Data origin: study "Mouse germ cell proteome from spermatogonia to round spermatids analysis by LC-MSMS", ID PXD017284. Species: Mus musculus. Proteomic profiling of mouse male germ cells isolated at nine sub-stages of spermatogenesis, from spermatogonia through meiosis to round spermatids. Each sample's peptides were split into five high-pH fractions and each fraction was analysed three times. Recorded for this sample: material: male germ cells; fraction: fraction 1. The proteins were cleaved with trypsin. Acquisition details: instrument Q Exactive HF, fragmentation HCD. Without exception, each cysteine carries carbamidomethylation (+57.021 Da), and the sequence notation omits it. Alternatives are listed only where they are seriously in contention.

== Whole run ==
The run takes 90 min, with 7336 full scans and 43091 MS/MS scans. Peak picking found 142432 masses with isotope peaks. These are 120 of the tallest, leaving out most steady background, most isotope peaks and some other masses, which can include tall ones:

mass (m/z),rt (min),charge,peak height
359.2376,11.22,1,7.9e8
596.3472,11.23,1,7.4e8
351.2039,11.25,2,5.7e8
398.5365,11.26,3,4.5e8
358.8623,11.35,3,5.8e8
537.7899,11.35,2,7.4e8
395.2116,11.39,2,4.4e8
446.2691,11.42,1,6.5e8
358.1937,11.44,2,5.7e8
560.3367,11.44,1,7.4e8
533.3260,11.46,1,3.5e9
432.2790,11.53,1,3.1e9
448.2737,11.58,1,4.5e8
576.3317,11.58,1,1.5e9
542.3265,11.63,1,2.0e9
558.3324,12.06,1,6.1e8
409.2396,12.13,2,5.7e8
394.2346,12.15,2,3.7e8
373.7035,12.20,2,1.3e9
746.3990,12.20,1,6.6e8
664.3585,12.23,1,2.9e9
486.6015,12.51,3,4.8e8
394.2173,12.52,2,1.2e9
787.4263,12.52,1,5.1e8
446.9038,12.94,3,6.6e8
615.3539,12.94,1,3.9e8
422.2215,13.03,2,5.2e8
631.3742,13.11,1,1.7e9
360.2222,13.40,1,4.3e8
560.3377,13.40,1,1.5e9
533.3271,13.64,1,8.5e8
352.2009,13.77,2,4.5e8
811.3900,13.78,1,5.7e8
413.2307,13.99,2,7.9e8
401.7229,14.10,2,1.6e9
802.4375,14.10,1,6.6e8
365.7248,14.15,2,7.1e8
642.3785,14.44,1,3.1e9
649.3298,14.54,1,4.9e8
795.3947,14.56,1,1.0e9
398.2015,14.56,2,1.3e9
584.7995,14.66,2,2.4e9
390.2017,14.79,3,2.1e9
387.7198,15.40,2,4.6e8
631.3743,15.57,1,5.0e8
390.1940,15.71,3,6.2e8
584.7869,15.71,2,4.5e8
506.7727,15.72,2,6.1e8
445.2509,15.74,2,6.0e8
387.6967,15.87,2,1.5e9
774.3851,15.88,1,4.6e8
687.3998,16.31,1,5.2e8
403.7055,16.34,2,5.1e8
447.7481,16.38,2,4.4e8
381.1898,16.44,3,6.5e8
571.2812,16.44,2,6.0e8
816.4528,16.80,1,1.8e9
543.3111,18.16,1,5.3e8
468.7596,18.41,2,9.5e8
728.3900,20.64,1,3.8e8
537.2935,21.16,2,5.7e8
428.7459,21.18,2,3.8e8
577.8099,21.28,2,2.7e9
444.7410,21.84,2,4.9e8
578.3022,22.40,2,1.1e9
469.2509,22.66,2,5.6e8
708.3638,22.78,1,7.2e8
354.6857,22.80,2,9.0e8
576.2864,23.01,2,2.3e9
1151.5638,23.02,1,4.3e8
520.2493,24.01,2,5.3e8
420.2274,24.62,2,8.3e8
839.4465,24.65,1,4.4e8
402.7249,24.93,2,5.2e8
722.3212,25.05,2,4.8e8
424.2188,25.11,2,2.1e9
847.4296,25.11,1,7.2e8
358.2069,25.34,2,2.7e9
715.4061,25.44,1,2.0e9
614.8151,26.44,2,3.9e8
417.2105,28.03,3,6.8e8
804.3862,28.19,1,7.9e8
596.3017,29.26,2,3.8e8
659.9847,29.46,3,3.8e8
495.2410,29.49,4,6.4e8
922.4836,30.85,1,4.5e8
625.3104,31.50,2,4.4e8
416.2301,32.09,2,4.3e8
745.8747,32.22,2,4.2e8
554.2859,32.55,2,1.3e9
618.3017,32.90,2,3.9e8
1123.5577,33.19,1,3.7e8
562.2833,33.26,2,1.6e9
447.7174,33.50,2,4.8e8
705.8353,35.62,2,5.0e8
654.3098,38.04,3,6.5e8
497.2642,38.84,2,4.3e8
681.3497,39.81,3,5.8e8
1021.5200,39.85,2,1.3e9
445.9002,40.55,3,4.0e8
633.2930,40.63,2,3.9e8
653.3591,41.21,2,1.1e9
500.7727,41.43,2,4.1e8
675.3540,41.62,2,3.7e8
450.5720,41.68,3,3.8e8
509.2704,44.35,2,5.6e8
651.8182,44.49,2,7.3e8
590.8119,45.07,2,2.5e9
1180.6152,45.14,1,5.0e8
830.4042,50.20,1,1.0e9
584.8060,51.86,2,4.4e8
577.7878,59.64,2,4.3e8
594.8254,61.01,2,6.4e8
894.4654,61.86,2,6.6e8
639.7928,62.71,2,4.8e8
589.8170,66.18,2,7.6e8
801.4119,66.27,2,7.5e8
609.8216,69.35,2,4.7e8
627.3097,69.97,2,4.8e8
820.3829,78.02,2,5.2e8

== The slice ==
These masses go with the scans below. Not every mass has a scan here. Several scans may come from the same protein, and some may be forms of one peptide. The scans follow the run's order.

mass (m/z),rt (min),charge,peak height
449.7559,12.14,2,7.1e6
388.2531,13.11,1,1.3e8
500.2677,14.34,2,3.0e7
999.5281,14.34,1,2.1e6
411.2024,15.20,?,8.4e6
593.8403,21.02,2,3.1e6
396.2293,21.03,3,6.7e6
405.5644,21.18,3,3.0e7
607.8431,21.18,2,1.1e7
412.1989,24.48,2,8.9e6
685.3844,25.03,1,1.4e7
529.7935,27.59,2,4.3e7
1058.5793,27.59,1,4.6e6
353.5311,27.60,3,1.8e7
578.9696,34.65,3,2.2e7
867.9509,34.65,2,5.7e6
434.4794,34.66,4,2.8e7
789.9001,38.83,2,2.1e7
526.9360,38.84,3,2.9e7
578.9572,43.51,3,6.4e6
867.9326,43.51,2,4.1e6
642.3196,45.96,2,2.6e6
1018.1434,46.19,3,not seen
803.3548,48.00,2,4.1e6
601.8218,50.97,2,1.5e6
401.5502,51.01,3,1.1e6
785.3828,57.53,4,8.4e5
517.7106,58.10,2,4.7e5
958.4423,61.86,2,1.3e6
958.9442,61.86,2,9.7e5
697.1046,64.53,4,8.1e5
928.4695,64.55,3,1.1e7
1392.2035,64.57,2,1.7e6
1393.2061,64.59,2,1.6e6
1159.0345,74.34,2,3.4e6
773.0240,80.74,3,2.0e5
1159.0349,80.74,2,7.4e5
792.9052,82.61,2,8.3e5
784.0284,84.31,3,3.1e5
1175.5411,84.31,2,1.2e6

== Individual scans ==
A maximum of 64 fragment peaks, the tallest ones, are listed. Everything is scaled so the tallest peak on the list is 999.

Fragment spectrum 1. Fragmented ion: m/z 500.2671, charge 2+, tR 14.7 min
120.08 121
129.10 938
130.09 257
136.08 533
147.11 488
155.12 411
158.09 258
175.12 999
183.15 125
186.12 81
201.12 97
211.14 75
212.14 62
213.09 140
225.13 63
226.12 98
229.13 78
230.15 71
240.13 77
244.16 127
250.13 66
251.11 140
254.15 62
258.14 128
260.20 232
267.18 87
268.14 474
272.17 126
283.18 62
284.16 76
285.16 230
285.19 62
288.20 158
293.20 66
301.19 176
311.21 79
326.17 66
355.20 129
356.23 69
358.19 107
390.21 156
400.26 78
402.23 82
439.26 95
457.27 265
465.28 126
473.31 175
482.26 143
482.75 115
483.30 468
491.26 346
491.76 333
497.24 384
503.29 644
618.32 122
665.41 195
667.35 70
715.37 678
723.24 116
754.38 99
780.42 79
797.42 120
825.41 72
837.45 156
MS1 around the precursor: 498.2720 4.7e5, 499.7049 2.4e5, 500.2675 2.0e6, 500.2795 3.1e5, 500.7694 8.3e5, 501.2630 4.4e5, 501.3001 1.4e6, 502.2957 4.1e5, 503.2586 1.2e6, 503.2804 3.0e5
Rank 1: QRPDLGSAR, 0.99
Protein: DNA replication licensing factor MCM4 (Mcm4, P49717)
Assignments: y(1) 175.12; y(4) 390.21; y(5) 503.29; y(6) 618.32; y(7) 715.37; y(7)(2+) 358.19; b(2) 285.16; b(4) 497.24; b(6) 667.35; b(7) 754.38; b(8) 825.41; y(1)-NH3 158.09; y(2)-NH3 229.13; b(2)-NH3 268.14; a(8) 797.42; precursor-H2O(2+) 491.26; precursor-NH3(2+) 491.76; internal LGS-H2O 240.13; internal LGS 258.14; internal PDL 326.17

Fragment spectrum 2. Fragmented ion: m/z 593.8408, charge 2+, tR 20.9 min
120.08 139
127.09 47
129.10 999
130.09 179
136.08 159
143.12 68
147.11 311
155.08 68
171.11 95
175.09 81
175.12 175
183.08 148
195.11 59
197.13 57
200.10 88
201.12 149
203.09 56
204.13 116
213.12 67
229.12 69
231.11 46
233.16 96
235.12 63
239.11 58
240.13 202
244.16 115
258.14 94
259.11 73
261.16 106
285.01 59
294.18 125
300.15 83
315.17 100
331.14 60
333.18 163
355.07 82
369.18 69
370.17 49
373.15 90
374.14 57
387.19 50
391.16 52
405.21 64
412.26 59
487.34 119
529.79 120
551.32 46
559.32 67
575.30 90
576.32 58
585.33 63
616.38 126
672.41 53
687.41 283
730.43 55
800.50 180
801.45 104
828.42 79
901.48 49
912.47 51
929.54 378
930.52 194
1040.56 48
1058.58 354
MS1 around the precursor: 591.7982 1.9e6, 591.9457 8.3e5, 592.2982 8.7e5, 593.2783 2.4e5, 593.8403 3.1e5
Rank 1: KEELAEALRK, 0.99
Protein: DNA replication licensing factor MCM4 (Mcm4, P49717)
Assignments: y(1) 147.11; y(4) 487.34; y(5) 616.38; y(6) 687.41; y(7) 800.50; y(8) 929.54; y(9) 1058.58; y(9)(2+) 529.79; b(2) 258.14; b(3) 387.19; b(9) 1040.56; y(1)-H2O 129.10; y(1)-NH3 130.09; b(2)-H2O 240.13; b(3)-H2O 369.18; b(3)-NH3 370.17; precursor-NH3(2+) 585.33

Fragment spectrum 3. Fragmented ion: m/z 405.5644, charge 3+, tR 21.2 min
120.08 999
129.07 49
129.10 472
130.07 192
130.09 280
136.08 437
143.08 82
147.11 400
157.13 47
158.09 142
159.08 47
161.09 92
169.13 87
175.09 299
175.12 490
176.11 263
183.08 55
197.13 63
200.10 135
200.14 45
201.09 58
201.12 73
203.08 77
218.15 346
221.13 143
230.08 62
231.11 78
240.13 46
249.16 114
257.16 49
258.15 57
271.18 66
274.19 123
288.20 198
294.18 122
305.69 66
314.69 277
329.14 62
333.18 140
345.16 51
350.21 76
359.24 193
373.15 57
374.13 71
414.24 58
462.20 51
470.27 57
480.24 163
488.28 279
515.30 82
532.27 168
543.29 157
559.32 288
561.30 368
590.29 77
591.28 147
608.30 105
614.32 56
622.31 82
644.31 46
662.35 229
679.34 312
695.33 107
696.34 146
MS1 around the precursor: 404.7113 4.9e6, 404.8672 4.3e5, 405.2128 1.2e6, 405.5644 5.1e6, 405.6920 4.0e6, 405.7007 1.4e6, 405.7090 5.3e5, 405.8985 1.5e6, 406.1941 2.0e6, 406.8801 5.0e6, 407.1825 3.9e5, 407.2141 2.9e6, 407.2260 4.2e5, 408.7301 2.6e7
Rank 1: RKEELAEALR, 0.99
Protein: DNA replication licensing factor MCM4 (Mcm4, P49717)
Assignments: y(1) 175.12; y(2) 288.20; y(3) 359.24; y(4) 488.28; y(5) 559.32; b(3) 414.24; b(4) 543.29; y(1)-NH3 158.09; y(2)-NH3 271.18; y(4)-H2O 470.27

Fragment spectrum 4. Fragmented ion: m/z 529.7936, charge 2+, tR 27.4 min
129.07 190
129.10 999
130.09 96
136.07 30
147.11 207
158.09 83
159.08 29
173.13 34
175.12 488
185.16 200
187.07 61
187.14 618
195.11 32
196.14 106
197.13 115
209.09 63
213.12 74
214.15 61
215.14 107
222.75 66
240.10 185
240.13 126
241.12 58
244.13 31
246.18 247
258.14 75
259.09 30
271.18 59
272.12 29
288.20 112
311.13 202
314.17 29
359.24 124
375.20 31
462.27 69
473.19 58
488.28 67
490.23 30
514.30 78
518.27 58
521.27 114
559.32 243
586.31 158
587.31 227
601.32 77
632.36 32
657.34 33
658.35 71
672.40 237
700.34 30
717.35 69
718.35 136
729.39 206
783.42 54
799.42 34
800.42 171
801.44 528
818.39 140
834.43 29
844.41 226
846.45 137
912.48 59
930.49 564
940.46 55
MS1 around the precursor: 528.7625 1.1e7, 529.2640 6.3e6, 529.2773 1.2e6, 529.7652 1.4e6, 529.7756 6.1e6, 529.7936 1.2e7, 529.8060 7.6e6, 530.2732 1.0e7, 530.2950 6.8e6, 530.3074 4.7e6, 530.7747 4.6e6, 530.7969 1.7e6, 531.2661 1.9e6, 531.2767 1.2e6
Compared with scan 2, this peptide measures about 128.09 Da lighter. The peaks in common include scan 2's b(2). Moved by the same mass: scan 2's y(4) to 359.24 (y(3) here), y(5) to 488.28 (y(4) here), y(6) to 559.32 (y(5) here), y(7) to 672.40 (y(6) here), y(8) to 801.44 (y(7) here).
Rank 1: KEELAEALR, 0.99
Protein: DNA replication licensing factor MCM4 (Mcm4, P49717)
Assignments: y(1) 175.12; y(2) 288.20; y(3) 359.24; y(4) 488.28; y(5) 559.32; y(6) 672.40; y(7) 801.44; y(8) 930.49; b(2) 258.14; b(6) 700.34; y(1)-NH3 158.09; y(2)-NH3 271.18; b(2)-H2O 240.13; b(2)-NH3 241.12; internal AEA 272.12; internal ELA 314.17

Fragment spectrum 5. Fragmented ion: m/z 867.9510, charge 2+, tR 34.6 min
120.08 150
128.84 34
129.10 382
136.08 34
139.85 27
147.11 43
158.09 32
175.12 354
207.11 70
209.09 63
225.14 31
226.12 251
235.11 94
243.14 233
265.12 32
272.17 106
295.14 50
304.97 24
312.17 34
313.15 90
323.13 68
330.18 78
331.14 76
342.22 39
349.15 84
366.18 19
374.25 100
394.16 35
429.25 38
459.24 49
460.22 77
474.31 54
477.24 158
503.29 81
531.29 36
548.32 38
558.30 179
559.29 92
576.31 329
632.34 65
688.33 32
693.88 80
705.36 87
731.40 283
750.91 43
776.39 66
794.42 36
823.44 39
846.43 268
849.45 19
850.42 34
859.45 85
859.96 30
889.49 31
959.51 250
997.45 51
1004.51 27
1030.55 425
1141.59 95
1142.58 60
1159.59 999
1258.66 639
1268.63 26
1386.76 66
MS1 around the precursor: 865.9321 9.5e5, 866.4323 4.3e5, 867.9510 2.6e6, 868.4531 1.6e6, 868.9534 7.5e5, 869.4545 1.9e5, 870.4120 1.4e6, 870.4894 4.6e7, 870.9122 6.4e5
Rank 1: FSNKVEAIDVEEAKR, 0.99
Protein: DNA replication licensing factor MCM4 (Mcm4, P49717)
Assignments: y(1) 175.12; y(3) 374.25; y(4) 503.29; y(5) 632.34; y(6) 731.40; y(7) 846.43; y(8) 959.51; y(9) 1030.55; y(10) 1159.59; y(11) 1258.66; y(12) 1386.76; y(12)(2+) 693.88; y(13)(2+) 750.91; y(14)(2+) 794.42; b(2) 235.11; b(3) 349.15; b(4) 477.24; b(5) 576.31; b(6) 705.36; b(7) 776.39; b(8) 889.49; b(9) 1004.51; y(1)-NH3 158.09; y(10)-H2O 1141.59; y(10)-NH3 1142.58; b(3)-H2O 331.14; b(4)-H2O 459.24; b(4)-NH3 460.22; b(5)-H2O 558.30; b(5)-NH3 559.29; b(6)-NH3 688.33; a(2) 207.11; a(5) 548.32; precursor-NH3(2+) 859.45; internal NK 243.14; internal SNK-H2O 312.17; internal SNK 330.18; internal NKV 342.22; imm F 120.08

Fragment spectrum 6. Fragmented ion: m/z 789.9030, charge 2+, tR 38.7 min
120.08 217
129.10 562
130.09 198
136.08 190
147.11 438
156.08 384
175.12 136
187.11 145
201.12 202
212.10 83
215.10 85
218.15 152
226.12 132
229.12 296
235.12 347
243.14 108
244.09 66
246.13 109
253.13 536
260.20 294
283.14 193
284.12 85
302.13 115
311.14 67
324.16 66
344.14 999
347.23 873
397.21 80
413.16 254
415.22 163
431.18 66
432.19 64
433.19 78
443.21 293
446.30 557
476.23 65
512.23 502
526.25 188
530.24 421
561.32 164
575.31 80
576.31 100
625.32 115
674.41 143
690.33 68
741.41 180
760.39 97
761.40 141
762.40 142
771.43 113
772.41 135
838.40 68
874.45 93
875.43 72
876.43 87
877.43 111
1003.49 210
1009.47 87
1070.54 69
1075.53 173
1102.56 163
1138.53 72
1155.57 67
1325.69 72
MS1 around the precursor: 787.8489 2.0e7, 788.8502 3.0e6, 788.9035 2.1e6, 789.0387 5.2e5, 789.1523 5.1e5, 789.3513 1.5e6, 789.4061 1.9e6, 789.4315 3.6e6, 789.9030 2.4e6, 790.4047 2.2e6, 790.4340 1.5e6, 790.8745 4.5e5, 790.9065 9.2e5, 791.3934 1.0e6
Against scan 5, the neutral mass is about 156.10 Da lighter. Shared peaks include that scan's b(5). Moved by the same mass: that scan's y(3) to 218.15 (y(2) here), y(5) to 476.23 (y(4) here), y(6) to 575.31 (y(5) here), y(7) to 690.33 (y(6) here), y(9) to 874.45 (y(8) here).
Rank 1: FSNKVEAIDVEEAK, 0.99
Protein: DNA replication licensing factor MCM4 (Mcm4, P49717)
Assignments: y(1) 147.11; y(2) 218.15; y(4) 476.23; y(5) 575.31; y(6) 690.33; y(8) 874.45; y(9) 1003.49; y(10) 1102.56; b(5) 576.31; y(1)-H2O 129.10; y(1)-NH3 130.09; y(2)-NH3 201.12; imm F 120.08

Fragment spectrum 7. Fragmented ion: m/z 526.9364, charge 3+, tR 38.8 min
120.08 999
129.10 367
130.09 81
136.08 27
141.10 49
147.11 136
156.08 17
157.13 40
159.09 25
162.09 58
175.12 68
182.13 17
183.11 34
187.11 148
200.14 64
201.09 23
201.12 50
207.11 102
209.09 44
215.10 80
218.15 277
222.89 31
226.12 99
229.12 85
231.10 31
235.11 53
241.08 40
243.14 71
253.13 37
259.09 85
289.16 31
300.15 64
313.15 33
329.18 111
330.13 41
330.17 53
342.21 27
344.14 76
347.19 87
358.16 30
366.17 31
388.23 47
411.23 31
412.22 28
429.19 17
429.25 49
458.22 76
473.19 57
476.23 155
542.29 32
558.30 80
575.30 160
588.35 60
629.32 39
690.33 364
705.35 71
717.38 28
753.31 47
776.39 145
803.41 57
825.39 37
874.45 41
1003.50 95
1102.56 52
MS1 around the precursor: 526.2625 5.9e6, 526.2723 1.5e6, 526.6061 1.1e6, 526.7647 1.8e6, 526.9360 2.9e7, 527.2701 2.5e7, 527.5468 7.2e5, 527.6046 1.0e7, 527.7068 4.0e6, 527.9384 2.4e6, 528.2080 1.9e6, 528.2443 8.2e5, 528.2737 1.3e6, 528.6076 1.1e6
The same neutral mass as scan 6, in a different charge state and at about the same time. The peaks in common include scan 6's y(1), y(2), y(4), y(5), y(6), y(8), y(9) and y(10).
Rank 1: FSNKVEAIDVEEAK, 0.99
Protein: DNA replication licensing factor MCM4 (Mcm4, P49717)
Assignments: y(1) 147.11; y(2) 218.15; y(3) 347.19; y(4) 476.23; y(5) 575.30; y(6) 690.33; y(7) 803.41; y(8) 874.45; y(9) 1003.50; y(10) 1102.56; b(2) 235.11; b(6) 705.35; b(7) 776.39; y(1)-H2O 129.10; y(1)-NH3 130.09; y(2)-H2O 200.14; y(2)-NH3 201.12; y(3)-H2O 329.18; y(4)-H2O 458.22; b(5)-H2O 558.30; a(2) 207.11; internal DV-CO 187.11; internal EA 201.09; internal DV 215.10; internal VE 229.12; internal EE-CO 231.10; internal EE-H2O 241.08; internal NK 243.14; internal EE 259.09; internal VEA 300.15; internal EEA 330.13; internal SNK 330.17; internal NKV 342.21; internal DVE 344.14; internal VEE 358.16; internal DVEE 473.19; imm F 120.08

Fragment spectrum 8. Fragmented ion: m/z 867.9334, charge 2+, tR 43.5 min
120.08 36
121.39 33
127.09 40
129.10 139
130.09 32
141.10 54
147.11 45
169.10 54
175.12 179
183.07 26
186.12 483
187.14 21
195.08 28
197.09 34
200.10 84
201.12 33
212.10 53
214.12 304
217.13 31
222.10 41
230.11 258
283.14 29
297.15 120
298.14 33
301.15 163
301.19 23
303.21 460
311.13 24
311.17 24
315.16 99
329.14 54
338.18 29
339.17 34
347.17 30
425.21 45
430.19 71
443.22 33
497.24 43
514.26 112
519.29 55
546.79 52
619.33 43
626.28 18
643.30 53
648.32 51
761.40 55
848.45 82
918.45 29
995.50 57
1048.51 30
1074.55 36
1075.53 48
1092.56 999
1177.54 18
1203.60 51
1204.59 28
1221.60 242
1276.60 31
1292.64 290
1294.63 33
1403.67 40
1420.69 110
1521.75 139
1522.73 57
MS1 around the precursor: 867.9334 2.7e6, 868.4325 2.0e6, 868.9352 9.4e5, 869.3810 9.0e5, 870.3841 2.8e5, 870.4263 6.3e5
Rank 1: NVTQAEPFSLETDKR, 0.99
Protein: Targeting protein for Xklp2 (Tpx2, A2APB8)
Assignments: y(1) 175.12; y(2) 303.21; y(4) 519.29; y(5) 648.32; y(7) 848.45; y(8) 995.50; y(9) 1092.56; y(9)(2+) 546.79; y(10) 1221.60; y(11) 1292.64; y(12) 1420.69; y(13) 1521.75; b(2) 214.12; b(3) 315.16; b(4) 443.22; b(5) 514.26; b(6) 643.30; y(9)-H2O 1074.55; y(9)-NH3 1075.53; y(10)-H2O 1203.60; y(10)-NH3 1204.59; y(12)-NH3 1403.67; b(2)-NH3 197.09; b(3)-H2O 297.15; b(3)-NH3 298.14; b(4)-H2O 425.21; b(5)-NH3 497.24; b(6)-NH3 626.28; a(2) 186.12; internal QA 200.10; internal VT 201.12; internal TQ-H2O 212.10; internal TQ 230.11; internal TQA-H2O 283.14; internal TQA 301.15; internal QAE-H2O 311.13; internal QAE 329.14; internal TQAE 430.19; imm F 120.08

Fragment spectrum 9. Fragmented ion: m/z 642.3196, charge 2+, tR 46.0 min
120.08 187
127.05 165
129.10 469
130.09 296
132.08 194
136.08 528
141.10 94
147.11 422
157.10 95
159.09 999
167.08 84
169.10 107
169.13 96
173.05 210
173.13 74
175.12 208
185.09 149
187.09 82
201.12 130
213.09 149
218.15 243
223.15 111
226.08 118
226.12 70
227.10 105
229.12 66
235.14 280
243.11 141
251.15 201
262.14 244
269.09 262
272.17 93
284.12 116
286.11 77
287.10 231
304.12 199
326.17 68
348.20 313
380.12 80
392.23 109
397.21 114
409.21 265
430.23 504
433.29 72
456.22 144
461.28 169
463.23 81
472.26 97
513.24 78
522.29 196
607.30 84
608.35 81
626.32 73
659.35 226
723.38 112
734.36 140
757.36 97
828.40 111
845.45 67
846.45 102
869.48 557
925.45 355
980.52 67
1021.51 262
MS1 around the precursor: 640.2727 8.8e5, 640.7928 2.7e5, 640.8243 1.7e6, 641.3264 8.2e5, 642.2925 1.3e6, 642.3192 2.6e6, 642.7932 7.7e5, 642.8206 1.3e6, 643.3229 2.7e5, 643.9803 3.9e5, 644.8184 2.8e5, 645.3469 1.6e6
Rank 1: GDNQPLHIFDK, 0.99
Protein: Peptidylprolyl isomerase domain and WD repeat-containing protein 1 (Ppwd1, Q8CEC6)
Assignments: y(1) 147.11; y(2) 262.14; y(3) 409.21; y(4) 522.29; y(5) 659.35; y(7) 869.48; b(2) 173.05; b(3) 287.10; y(1)-H2O 129.10; y(1)-NH3 130.09; y(8)-NH3 980.52; b(3)-H2O 269.09; internal PLH 348.20; internal PLHI 461.28; internal HIFD 513.24; internal PLHIF 608.35; internal PLHIFD 723.38; imm F 120.08
Likely co-fragmented peptide: DGWPAMGIHGDK, 2+, precursor 642.29. Ions: y(4) 456.22; y(6) 626.32; y(7) 757.36; y(8) 828.40; y(9) 925.45

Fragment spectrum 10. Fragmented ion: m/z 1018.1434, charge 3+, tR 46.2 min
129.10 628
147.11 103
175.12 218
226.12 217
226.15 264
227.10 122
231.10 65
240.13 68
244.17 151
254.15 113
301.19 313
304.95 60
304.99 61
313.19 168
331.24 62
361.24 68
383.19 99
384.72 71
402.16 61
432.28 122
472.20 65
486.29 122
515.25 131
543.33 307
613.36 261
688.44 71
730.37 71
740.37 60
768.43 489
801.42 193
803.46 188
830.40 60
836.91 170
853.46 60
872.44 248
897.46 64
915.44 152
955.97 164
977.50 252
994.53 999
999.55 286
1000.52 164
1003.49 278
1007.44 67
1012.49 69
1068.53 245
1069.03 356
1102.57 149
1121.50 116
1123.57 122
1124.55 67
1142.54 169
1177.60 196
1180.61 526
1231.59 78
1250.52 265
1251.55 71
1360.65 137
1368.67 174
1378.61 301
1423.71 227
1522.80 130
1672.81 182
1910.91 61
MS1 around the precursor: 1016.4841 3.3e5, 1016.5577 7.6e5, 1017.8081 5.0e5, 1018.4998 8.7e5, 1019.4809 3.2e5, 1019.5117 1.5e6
Rank 1: TADSDRDVFNEKPSKEEVMAATQAEGPK at M+2, 0.99
Protein: Peptidylprolyl isomerase domain and WD repeat-containing protein 1 (Ppwd1, Q8CEC6)
Assignments: y(1) 147.11; y(2) 244.17; y(3) 301.19; y(7) 730.37; y(8) 801.42; y(9) 872.44; y(10) 1003.49; y(11) 1102.57; y(12) 1231.59; y(13) 1360.65; y(16) 1672.81; y(16)(2+) 836.91; b(9) 1007.44; b(10) 1121.50; b(11) 1250.52; b(12) 1378.61; y(1)-H2O 129.10; y(2)-H2O 226.15; internal KPS 313.19

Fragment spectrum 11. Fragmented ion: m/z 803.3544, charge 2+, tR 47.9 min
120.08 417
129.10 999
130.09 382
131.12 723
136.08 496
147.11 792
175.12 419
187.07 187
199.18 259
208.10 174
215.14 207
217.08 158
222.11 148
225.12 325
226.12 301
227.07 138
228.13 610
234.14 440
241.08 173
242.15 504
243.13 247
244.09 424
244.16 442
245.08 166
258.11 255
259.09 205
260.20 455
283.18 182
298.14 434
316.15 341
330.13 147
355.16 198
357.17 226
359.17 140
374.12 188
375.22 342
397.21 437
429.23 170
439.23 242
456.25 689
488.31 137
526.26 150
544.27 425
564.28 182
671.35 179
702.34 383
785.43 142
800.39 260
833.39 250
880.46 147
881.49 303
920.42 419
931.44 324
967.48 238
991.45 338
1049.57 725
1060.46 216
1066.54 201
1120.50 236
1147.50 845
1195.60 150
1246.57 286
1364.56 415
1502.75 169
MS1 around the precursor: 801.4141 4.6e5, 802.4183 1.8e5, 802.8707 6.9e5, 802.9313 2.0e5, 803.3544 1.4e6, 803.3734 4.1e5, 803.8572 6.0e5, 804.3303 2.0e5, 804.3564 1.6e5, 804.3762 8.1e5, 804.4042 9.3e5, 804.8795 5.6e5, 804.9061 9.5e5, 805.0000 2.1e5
Rank 1: LQDEEASMGTFYSK, 0.99
Protein: Fanconi anemia group D2 protein homolog (Fancd2, Q80V62)
Assignments: y(1) 147.11; y(2) 234.14; y(3) 397.21; y(4) 544.27; y(6) 702.34; y(7) 833.39; y(8) 920.42; y(9) 991.45; y(10) 1120.50; y(12) 1364.56; b(2) 242.15; b(3) 357.17; y(1)-H2O 129.10; y(1)-NH3 130.09; y(4)-H2O 526.26; b(2)-NH3 225.12; internal EEA 330.13; internal DEE 374.12; imm F 120.08; imm Y 136.08
Likely co-fragmented peptide: GGLMVSEMESQPPSR, 2+, precursor 802.87. Ions: y(1) 175.12; b(3) 228.13; b(4) 359.17; y(4) 456.25; y(6) 671.35; y(7) 800.39; y(9) 1060.46; y(10) 1147.50; y(11) 1246.57

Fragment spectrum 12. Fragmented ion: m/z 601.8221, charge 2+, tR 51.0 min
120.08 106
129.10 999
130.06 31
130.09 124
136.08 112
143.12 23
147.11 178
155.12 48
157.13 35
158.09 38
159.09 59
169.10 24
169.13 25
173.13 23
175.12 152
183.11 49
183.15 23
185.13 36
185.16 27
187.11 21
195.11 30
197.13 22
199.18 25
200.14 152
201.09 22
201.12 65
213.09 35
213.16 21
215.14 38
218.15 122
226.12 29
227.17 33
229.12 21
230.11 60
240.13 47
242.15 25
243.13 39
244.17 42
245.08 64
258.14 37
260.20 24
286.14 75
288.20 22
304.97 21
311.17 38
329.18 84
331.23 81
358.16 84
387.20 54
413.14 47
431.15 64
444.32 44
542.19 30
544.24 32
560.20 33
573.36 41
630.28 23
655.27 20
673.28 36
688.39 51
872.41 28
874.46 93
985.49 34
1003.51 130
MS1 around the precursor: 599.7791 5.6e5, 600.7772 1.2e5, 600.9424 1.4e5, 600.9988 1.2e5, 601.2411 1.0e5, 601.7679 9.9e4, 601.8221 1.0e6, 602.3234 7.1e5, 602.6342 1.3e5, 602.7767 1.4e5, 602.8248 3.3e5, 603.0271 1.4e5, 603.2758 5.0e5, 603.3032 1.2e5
Rank 1: AKEWDELLAK, 0.99
Protein: Chromatin assembly factor 1 subunit A (Chaf1a, Q9QWF0)
Assignments: y(1) 147.11; y(2) 218.15; y(3) 331.23; y(4) 444.32; y(5) 573.36; y(6) 688.39; y(7) 874.46; y(8) 1003.51; b(2) 200.14; b(3) 329.18; b(5) 630.28; b(7) 872.41; b(8) 985.49; y(1)-H2O 129.10; y(1)-NH3 130.09; y(2)-NH3 201.12; b(2)-NH3 183.11; b(3)-H2O 311.17; internal DEL 358.16; internal EWD-H2O 413.14; internal EWD 431.15; internal WDEL 544.24; internal EWDE 560.20; imm W 159.09

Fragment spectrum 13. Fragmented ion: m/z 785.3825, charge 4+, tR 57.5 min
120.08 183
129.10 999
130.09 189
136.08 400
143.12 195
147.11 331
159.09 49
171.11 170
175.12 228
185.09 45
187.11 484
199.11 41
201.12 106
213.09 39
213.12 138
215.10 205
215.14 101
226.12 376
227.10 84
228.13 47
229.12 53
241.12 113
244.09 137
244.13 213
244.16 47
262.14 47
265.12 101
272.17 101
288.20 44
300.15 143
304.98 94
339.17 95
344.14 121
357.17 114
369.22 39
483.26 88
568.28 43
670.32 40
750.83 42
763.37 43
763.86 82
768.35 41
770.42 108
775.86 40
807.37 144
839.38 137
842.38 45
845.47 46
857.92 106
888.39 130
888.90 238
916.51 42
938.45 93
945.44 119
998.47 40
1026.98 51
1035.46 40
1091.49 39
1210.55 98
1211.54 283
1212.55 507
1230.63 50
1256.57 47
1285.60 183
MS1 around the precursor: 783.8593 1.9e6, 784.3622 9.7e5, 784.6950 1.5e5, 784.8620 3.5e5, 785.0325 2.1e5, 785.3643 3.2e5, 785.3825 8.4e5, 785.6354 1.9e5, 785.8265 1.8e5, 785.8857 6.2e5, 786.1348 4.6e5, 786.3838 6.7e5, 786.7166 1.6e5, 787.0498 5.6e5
Rank 1: DVELNELEPEKQPMNAADGAAAGEKN[Deamidated]GLVK, 0.55
Protein: Amino acid transporter heavy chain SLC3A2 (Slc3a2, P10852), if the peptide is right
Assignments: y(1) 147.11; y(8) 845.47; y(9) 916.51; y(13) 1230.63; y(18)(2+) 857.92; b(2) 215.10; b(3) 344.14; y(1)-H2O 129.10; y(1)-NH3 130.09; a(2) 187.11

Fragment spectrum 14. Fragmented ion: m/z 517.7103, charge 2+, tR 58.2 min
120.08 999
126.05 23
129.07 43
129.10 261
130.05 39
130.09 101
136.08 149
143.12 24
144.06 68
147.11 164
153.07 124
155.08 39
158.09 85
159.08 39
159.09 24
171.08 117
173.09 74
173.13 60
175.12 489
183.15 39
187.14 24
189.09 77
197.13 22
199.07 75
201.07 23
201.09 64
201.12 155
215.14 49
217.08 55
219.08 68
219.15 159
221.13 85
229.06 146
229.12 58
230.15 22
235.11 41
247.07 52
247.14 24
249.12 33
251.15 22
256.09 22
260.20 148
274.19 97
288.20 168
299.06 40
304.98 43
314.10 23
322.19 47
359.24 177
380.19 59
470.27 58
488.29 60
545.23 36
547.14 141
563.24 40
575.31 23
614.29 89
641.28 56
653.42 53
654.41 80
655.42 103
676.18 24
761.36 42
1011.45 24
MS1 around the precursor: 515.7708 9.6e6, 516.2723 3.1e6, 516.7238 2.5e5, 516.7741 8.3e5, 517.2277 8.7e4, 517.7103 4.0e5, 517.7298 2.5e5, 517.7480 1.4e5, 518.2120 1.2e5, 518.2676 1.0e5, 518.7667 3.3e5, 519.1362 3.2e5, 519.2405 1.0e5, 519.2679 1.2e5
Rank 1: DMFEEALR with an aluminium ion in place of three protons (+23.958 Da); the site is not settled, 0.90
Protein: DNA replication licensing factor MCM4 (Mcm4, P49717)
Assignments: y(1) 175.12; y(2) 288.20; y(3) 359.24; y(4) 488.29; y(5) 641.28; b(2) 247.07; b(4) 547.14; b(5) 676.18; y(1)-NH3 158.09; y(4)-H2O 470.27; b(2)-H2O 229.06; a(2) 219.08; internal EA-CO 173.09; internal EA 201.09; imm F 120.08

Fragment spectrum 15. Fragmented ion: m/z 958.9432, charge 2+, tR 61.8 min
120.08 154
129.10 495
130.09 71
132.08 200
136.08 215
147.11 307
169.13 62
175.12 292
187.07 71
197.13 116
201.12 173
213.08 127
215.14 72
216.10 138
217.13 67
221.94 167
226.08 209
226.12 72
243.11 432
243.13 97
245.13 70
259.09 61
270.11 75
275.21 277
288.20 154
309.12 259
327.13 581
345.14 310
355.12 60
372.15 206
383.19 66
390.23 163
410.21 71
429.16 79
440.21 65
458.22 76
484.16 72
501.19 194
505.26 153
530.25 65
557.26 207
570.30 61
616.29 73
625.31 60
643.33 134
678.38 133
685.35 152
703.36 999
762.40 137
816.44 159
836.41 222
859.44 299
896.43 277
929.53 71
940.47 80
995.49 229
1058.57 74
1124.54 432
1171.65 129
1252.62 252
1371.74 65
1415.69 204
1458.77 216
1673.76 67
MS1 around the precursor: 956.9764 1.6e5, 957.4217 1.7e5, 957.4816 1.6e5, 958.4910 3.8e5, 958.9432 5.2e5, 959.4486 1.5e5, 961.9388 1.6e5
Rank 1: NQEEYKEVNFMSELR at M+1, 0.99
Protein: Targeting protein for Xklp2 (Tpx2, A2APB8)
Assignments: y(1) 175.12; y(2) 288.20; y(7) 896.43; y(8) 995.49; y(9) 1124.54; y(10) 1252.62; y(11) 1415.69; y(13) 1673.76; b(2) 243.11; b(3) 372.15; b(4) 501.19; b(2)-NH3 226.08; b(3)-NH3 355.12; b(4)-NH3 484.16; imm F 120.08; imm Y 136.08

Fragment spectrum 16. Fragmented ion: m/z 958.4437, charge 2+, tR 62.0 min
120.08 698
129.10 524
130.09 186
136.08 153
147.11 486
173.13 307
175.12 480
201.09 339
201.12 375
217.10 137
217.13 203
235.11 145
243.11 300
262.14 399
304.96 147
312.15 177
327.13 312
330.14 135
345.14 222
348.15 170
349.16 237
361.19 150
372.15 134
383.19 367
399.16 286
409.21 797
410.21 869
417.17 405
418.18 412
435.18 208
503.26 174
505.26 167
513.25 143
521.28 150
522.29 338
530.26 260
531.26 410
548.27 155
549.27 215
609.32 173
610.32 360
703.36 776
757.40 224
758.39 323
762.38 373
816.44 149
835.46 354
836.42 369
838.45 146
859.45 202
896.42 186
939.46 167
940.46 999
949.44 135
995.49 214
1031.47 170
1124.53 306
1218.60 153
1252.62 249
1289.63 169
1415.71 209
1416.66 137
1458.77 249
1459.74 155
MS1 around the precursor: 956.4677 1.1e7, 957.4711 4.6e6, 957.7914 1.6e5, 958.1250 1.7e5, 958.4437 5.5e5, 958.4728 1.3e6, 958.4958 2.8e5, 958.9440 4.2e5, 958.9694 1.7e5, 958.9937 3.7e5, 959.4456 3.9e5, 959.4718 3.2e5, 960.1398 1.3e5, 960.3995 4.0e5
Rank 1: NQEEYKEVNFMSELR, 0.99
Protein: Targeting protein for Xklp2 (Tpx2, A2APB8)
Assignments: y(1) 175.12; y(7) 896.42; y(8) 995.49; y(9) 1124.53; y(10) 1252.62; y(11) 1415.71; b(2) 243.11; b(3) 372.15; precursor-H2O(2+) 949.44; imm F 120.08; imm Y 136.08

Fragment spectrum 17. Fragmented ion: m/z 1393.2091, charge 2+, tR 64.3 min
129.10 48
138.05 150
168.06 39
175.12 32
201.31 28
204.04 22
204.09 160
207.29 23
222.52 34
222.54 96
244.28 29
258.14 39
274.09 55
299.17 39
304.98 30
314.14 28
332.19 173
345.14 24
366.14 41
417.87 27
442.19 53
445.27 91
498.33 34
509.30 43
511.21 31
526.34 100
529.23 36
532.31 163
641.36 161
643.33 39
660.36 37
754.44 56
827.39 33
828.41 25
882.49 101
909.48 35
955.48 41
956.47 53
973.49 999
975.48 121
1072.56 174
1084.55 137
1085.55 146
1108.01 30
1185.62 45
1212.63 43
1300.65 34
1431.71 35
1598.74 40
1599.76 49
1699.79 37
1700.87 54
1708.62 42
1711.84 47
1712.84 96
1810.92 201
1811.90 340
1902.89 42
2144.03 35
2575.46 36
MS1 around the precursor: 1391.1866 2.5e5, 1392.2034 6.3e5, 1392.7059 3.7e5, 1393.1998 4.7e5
Rank 1: KGLQVDLQSDGAAAEDIVPSEQSLGQK at M+2, 0.99
Protein: DNA replication licensing factor MCM4 (Mcm4, P49717)
Assignments: y(3) 332.19; y(4) 445.27; y(5) 532.31; y(6) 660.36; y(9) 973.49; y(10) 1072.56; y(11) 1185.62; y(12) 1300.65; b(5) 526.34; b(6) 641.36; b(7) 754.44; b(8) 882.49; b(10) 1084.55; b(12) 1212.63; b(16) 1598.74; b(17) 1711.84; b(18) 1810.92; y(1)-H2O 129.10; y(2)-NH3 258.14; y(6)-NH3 643.33; y(9)-H2O 955.48; y(9)-NH3 956.47; b(5)-NH3 509.30; a(5) 498.33; internal GLQ 299.17; internal SEQ 345.14; internal PSEQ 442.19; b(10) iso1 1085.55; b(17) iso1 1712.84

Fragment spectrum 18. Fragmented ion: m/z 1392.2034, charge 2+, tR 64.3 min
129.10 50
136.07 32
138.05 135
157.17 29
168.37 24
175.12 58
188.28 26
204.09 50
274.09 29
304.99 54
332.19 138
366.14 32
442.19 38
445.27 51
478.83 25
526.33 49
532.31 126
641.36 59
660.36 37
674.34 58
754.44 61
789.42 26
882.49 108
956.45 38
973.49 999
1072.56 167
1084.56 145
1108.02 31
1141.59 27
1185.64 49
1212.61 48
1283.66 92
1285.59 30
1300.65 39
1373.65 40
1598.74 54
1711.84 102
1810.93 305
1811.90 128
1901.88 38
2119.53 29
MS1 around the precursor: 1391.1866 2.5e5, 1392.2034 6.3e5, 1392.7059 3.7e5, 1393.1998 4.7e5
Rank 1: KGLQVDLQSDGAAAEDIVPSEQSLGQK, 0.99
Protein: DNA replication licensing factor MCM4 (Mcm4, P49717)
Assignments: y(3) 332.19; y(4) 445.27; y(5) 532.31; y(6) 660.36; y(7) 789.42; y(9) 973.49; y(10) 1072.56; y(11) 1185.64; y(12) 1300.65; y(19) 1901.88; b(5) 526.33; b(6) 641.36; b(7) 754.44; b(8) 882.49; b(10) 1084.56; b(11) 1141.59; b(12) 1212.61; b(13) 1283.66; b(16) 1598.74; b(17) 1711.84; b(18) 1810.93; y(1)-H2O 129.10; y(9)-NH3 956.45; internal PSEQ 442.19

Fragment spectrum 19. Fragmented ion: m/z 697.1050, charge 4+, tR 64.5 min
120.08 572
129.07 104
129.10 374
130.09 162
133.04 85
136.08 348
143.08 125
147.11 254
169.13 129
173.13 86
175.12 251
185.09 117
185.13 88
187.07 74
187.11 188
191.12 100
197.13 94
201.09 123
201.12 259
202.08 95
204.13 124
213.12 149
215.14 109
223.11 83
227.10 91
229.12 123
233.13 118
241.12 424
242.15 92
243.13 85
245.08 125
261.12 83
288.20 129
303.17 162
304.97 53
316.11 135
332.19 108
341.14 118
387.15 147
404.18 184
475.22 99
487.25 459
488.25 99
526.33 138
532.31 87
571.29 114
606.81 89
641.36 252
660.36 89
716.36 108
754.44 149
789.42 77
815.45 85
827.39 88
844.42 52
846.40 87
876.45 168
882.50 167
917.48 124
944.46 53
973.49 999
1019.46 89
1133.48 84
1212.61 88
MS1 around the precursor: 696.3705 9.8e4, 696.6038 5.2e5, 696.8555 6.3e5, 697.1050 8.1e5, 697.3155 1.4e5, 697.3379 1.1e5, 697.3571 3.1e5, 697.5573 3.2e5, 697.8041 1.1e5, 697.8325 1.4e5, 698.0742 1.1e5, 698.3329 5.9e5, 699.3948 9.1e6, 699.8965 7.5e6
Rank 1: KGLQVDLQSDGAAAEDIVPSEQSLGQK at M+2, 0.98
Protein: DNA replication licensing factor MCM4 (Mcm4, P49717)
Assignments: y(1) 147.11; y(3) 332.19; y(5) 532.31; y(6) 660.36; y(7) 789.42; y(8) 876.45; y(9) 973.49; y(9)(2+) 487.25; b(5) 526.33; b(6) 641.36; b(7) 754.44; b(8) 882.50; b(11)(2+) 571.29; b(12) 1212.61; b(12)(2+) 606.81; y(1)-H2O 129.10; y(1)-NH3 130.09; internal AED 316.11; internal AAED 387.15

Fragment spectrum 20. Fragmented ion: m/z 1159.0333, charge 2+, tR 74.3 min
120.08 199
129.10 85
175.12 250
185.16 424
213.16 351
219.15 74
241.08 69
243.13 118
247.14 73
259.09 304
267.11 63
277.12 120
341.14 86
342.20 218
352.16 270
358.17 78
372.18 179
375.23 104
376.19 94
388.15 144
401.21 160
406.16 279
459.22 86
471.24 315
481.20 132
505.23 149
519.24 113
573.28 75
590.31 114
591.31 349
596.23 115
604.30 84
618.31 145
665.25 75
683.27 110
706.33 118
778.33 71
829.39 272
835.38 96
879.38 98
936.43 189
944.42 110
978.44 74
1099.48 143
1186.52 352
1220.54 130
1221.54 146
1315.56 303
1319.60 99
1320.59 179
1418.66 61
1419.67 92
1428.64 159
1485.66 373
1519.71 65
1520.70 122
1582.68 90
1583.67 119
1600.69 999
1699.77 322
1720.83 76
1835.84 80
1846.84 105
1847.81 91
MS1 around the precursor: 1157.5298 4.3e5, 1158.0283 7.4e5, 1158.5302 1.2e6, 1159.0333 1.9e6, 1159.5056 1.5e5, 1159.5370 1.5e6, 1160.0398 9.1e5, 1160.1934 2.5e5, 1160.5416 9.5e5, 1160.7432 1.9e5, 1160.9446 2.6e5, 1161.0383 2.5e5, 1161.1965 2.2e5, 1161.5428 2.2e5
Rank 1: VIEEFVN[Deamidated]GLESYTEDSESLR, 0.99
Protein: Fanconi anemia group D2 protein homolog (Fancd2, Q80V62)
Assignments: y(1) 175.12; y(3) 375.23; y(5) 591.31; y(6) 706.33; y(7) 835.38; y(8) 936.43; y(9) 1099.48; y(10) 1186.52; y(11) 1315.56; y(12) 1428.64; y(13) 1485.66; y(14) 1600.69; y(15) 1699.77; b(2) 213.16; b(3) 342.20; b(4) 471.24; b(5) 618.31; y(14)-H2O 1582.68; y(14)-NH3 1583.67; a(2) 185.16; a(5) 590.31; internal FV-CO 219.15; internal EE-H2O 241.08; internal IE 243.13; internal FV 247.14; internal EE 259.09; internal EF 277.12; internal IEE 372.18; internal EFV 376.19; internal EEF-H2O 388.15; internal EEF 406.16; internal EEFV 505.23; internal IEEF 519.24; imm F 120.08

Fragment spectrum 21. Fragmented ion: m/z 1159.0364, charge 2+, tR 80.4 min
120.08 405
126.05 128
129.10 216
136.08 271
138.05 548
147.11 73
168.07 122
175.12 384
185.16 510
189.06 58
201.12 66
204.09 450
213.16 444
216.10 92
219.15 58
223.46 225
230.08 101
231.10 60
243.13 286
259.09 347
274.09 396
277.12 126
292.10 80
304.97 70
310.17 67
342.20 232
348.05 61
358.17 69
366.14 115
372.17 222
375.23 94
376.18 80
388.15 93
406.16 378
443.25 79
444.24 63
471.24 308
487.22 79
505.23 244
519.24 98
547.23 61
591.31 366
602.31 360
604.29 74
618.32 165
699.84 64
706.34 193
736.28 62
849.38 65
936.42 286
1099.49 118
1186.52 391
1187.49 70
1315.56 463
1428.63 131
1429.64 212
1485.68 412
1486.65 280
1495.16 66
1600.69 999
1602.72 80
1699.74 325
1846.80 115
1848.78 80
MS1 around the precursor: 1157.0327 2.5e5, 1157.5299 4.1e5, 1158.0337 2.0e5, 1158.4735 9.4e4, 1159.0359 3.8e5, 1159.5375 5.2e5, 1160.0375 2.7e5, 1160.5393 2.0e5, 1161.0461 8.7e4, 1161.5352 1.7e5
The same precursor as scan 20, but 6 min later. Recurring here: scan 20's y(8), y(9), y(10), y(11), y(12), y(13), y(14) and y(15).
Rank 1: VIEEFVN[Deamidated]GLESYTEDSESLR, 0.95
Protein: Fanconi anemia group D2 protein homolog (Fancd2, Q80V62)
Assignments: y(1) 175.12; y(3) 375.23; y(5) 591.31; y(6) 706.34; y(8) 936.42; y(9) 1099.49; y(10) 1186.52; y(11) 1315.56; y(12) 1428.63; y(13) 1485.68; y(14) 1600.69; y(15) 1699.74; y(16) 1846.80; b(2) 213.16; b(3) 342.20; b(4) 471.24; b(5) 618.32; a(2) 185.16; a(4) 443.25; internal SL 201.12; internal TE 231.10; internal IE 243.13; internal EE 259.09; internal EF 277.12; internal IEE 372.17; internal EFV 376.18; internal EEF-H2O 388.15; internal EEF 406.16; internal EEFV 505.23; imm F 120.08; imm Y 136.08; y(12) iso1 1429.64

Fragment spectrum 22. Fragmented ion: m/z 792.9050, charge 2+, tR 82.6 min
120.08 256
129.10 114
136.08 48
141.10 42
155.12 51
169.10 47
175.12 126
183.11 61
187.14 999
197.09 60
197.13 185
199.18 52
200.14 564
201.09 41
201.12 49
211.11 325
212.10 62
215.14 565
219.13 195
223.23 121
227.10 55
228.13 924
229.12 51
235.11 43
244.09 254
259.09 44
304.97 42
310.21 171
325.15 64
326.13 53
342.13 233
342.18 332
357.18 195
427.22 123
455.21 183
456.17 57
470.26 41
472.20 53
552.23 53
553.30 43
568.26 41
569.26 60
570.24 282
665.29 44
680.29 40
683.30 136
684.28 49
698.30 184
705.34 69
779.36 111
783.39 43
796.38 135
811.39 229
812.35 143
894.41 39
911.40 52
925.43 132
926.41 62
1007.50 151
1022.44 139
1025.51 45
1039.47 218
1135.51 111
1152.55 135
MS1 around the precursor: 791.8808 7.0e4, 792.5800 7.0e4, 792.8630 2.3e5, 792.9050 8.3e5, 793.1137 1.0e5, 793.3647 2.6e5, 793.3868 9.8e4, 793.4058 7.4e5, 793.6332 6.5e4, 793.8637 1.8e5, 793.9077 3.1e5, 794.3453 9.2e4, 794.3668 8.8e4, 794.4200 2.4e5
Rank 1: NLNPEDIDQLITIS, 0.99
Protein: DNA replication licensing factor MCM4 (Mcm4, P49717)
Assignments: y(2) 219.13; b(2) 228.13; b(3) 342.18; b(6) 683.30; b(7) 796.38; b(8) 911.40; b(9) 1039.47; b(10) 1152.55; y(2)-H2O 201.12; b(2)-NH3 211.11; b(3)-NH3 325.15; b(6)-H2O 665.29; b(7)-NH3 779.36; b(9)-NH3 1022.44; b(10)-NH3 1135.51; a(2) 200.14; internal PED 342.13; internal IDQ 357.18; internal PEDI 455.21; internal NPED 456.17; internal IDQL 470.26; internal DIDQ 472.20; internal PEDID 570.24; internal PEDIDQ 698.30

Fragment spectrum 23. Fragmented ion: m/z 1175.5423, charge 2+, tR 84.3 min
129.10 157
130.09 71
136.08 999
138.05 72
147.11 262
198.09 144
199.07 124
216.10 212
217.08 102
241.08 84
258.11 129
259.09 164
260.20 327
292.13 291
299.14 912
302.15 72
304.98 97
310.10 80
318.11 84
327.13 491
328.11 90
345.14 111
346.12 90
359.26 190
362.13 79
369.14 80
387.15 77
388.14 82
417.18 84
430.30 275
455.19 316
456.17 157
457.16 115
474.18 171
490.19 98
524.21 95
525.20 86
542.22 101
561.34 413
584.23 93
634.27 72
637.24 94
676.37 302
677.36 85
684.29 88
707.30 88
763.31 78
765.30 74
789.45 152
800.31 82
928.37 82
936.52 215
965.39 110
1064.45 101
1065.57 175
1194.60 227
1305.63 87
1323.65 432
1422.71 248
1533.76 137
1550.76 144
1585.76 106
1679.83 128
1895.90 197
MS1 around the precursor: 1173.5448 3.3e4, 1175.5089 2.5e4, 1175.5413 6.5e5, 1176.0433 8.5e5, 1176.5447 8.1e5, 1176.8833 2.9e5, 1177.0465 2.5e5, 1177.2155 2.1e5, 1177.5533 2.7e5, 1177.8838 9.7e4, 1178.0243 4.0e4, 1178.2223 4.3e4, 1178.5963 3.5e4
Rank 1: YYQSEEQVEEEFLDMAVLK, 0.99
Protein: DNA replication licensing factor MCM4 (Mcm4, P49717)
Assignments: y(1) 147.11; y(2) 260.20; y(3) 359.26; y(4) 430.30; y(5) 561.34; y(6) 676.37; y(7) 789.45; y(8) 936.52; y(9) 1065.57; y(10) 1194.60; y(11) 1323.65; y(12) 1422.71; y(13) 1550.76; y(14) 1679.83; y(16) 1895.90; b(2) 327.13; b(3) 455.19; b(4) 542.22; b(6) 800.31; b(7) 928.37; y(1)-H2O 129.10; y(1)-NH3 130.09; y(11)-H2O 1305.63; y(13)-NH3 1533.76; b(4)-H2O 524.21; b(4)-NH3 525.20; a(2) 299.14; internal QS-H2O 198.09; internal SE-H2O 199.07; internal QS 216.10; internal SE 217.08; internal EE-H2O 241.08; internal EQ 258.11; internal EE 259.09; internal YQ 292.13; internal MAV 302.15; internal DMA 318.11; internal SEE-H2O 328.11; internal QSE 345.14; internal SEE 346.12; internal EEQ-H2O 369.14; internal EEQ 387.15; internal EEE 388.14; internal DMAV 417.18; internal QSEE 474.18; imm Y 136.08

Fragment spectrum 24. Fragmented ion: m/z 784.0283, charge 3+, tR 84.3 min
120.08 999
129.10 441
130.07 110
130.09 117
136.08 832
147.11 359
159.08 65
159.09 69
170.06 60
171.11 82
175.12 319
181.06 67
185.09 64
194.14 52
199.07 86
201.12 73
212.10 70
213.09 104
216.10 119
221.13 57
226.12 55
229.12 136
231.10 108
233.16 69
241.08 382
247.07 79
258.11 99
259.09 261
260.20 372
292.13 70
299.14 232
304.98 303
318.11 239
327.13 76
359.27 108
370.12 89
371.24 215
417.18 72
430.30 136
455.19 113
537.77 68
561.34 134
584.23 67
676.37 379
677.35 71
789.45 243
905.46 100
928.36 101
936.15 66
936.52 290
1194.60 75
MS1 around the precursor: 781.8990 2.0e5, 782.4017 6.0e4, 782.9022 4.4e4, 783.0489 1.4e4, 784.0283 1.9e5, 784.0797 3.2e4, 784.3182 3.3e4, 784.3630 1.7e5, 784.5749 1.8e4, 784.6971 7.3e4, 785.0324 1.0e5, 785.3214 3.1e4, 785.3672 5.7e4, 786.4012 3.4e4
The same neutral mass as scan 23, in a different charge state and at about the same time. Shared peaks include scan 23's y(2), y(3), y(4), y(5), y(6), y(7), y(8) and y(10).
Rank 1: YYQSEEQVEEEFLDMAVLK, 0.99
Protein: DNA replication licensing factor MCM4 (Mcm4, P49717)
Assignments: y(1) 147.11; y(2) 260.20; y(3) 359.27; y(4) 430.30; y(5) 561.34; y(6) 676.37; y(7) 789.45; y(8) 936.52; y(10) 1194.60; b(2) 327.13; b(3) 455.19; b(7) 928.36; y(1)-H2O 129.10; y(1)-NH3 130.09; a(2) 299.14; internal AV 171.11; internal VE-CO 201.12; internal QS 216.10; internal VE 229.12; internal EE-CO 231.10; internal EE-H2O 241.08; internal DM 247.07; internal EQ 258.11; internal EE 259.09; internal YQ 292.13; internal DMA 318.11; internal DMAV 417.18; imm F 120.08; imm Y 136.08

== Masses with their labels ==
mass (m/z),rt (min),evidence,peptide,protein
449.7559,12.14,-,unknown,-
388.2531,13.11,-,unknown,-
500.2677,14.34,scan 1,QRPDLGSAR,Mcm4
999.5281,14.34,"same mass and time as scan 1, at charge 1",QRPDLGSAR,Mcm4
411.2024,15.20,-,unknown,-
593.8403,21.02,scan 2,KEELAEALRK,Mcm4
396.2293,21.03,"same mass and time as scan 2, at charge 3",KEELAEALRK,Mcm4
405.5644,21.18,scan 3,RKEELAEALR,Mcm4
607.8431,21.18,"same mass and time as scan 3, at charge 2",RKEELAEALR,Mcm4
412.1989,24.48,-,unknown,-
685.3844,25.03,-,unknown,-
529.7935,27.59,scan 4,KEELAEALR,Mcm4
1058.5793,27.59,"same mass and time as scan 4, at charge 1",KEELAEALR,Mcm4
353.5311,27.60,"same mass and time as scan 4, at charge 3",KEELAEALR,Mcm4
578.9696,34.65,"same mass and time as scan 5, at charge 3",FSNKVEAIDVEEAKR,Mcm4
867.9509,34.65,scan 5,FSNKVEAIDVEEAKR,Mcm4
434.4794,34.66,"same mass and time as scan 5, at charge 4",FSNKVEAIDVEEAKR,Mcm4
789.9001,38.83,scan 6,FSNKVEAIDVEEAK,Mcm4
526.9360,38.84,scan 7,FSNKVEAIDVEEAK,Mcm4
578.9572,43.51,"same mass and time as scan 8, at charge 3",NVTQAEPFSLETDKR,Tpx2
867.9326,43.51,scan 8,NVTQAEPFSLETDKR,Tpx2
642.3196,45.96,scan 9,GDNQPLHIFDK,Ppwd1
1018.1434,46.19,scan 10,TADSDRDVFNEKPSKEEVMAATQAEGPK at M+2,Ppwd1
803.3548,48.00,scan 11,LQDEEASMGTFYSK,Fancd2
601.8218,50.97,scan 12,AKEWDELLAK,Chaf1a
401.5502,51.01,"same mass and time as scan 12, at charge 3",AKEWDELLAK,Chaf1a
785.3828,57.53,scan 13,DVELNELEPEKQPMNAADGAAAGEKN[Deamidated]GLVK (uncertain),"Slc3a2, if the peptide is right"
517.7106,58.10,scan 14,DMFEEALR + an aluminium ion in place of three protons (+23.958 Da) (site open),Mcm4
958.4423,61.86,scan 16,NQEEYKEVNFMSELR,Tpx2
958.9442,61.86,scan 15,NQEEYKEVNFMSELR at M+1,Tpx2
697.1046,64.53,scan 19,KGLQVDLQSDGAAAEDIVPSEQSLGQK at M+2,Mcm4
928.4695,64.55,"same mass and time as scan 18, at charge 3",KGLQVDLQSDGAAAEDIVPSEQSLGQK,Mcm4
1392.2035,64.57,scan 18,KGLQVDLQSDGAAAEDIVPSEQSLGQK,Mcm4
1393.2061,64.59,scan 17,KGLQVDLQSDGAAAEDIVPSEQSLGQK at M+2,Mcm4
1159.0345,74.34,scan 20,VIEEFVN[Deamidated]GLESYTEDSESLR,Fancd2
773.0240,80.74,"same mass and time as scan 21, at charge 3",VIEEFVN[Deamidated]GLESYTEDSESLR,Fancd2
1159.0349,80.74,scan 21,VIEEFVN[Deamidated]GLESYTEDSESLR,Fancd2
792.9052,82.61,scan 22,NLNPEDIDQLITIS,Mcm4
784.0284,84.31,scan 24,YYQSEEQVEEEFLDMAVLK,Mcm4
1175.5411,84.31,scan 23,YYQSEEQVEEEFLDMAVLK,Mcm4

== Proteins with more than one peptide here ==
- Scans 1, 2, 3, 4, 5, 6, 7, 14, 17, 18, 19, 22, 23 and 24: 10 peptides of DNA replication licensing factor MCM4 (Mcm4, P49717). These scans cover residues 113-148, 272-285, 669-687, 748-762, 796-806 and 837-844 of its 862 residues.
- Scans 8, 15 and 16: 2 peptides of Targeting protein for Xklp2 (Tpx2, A2APB8). These scans cover residues 276-290 and 585-599 of its 745 residues.
- Scans 9 and 10: 2 peptides of Peptidylprolyl isomerase domain and WD repeat-containing protein 1 (Ppwd1, Q8CEC6). These scans cover residues 210-220 and 461-488 of its 646 residues.
- Scans 11, 20 and 21: 2 peptides of Fanconi anemia group D2 protein homolog (Fancd2, Q80V62). These scans cover residues 90-109 and 118-131 of its 1450 residues.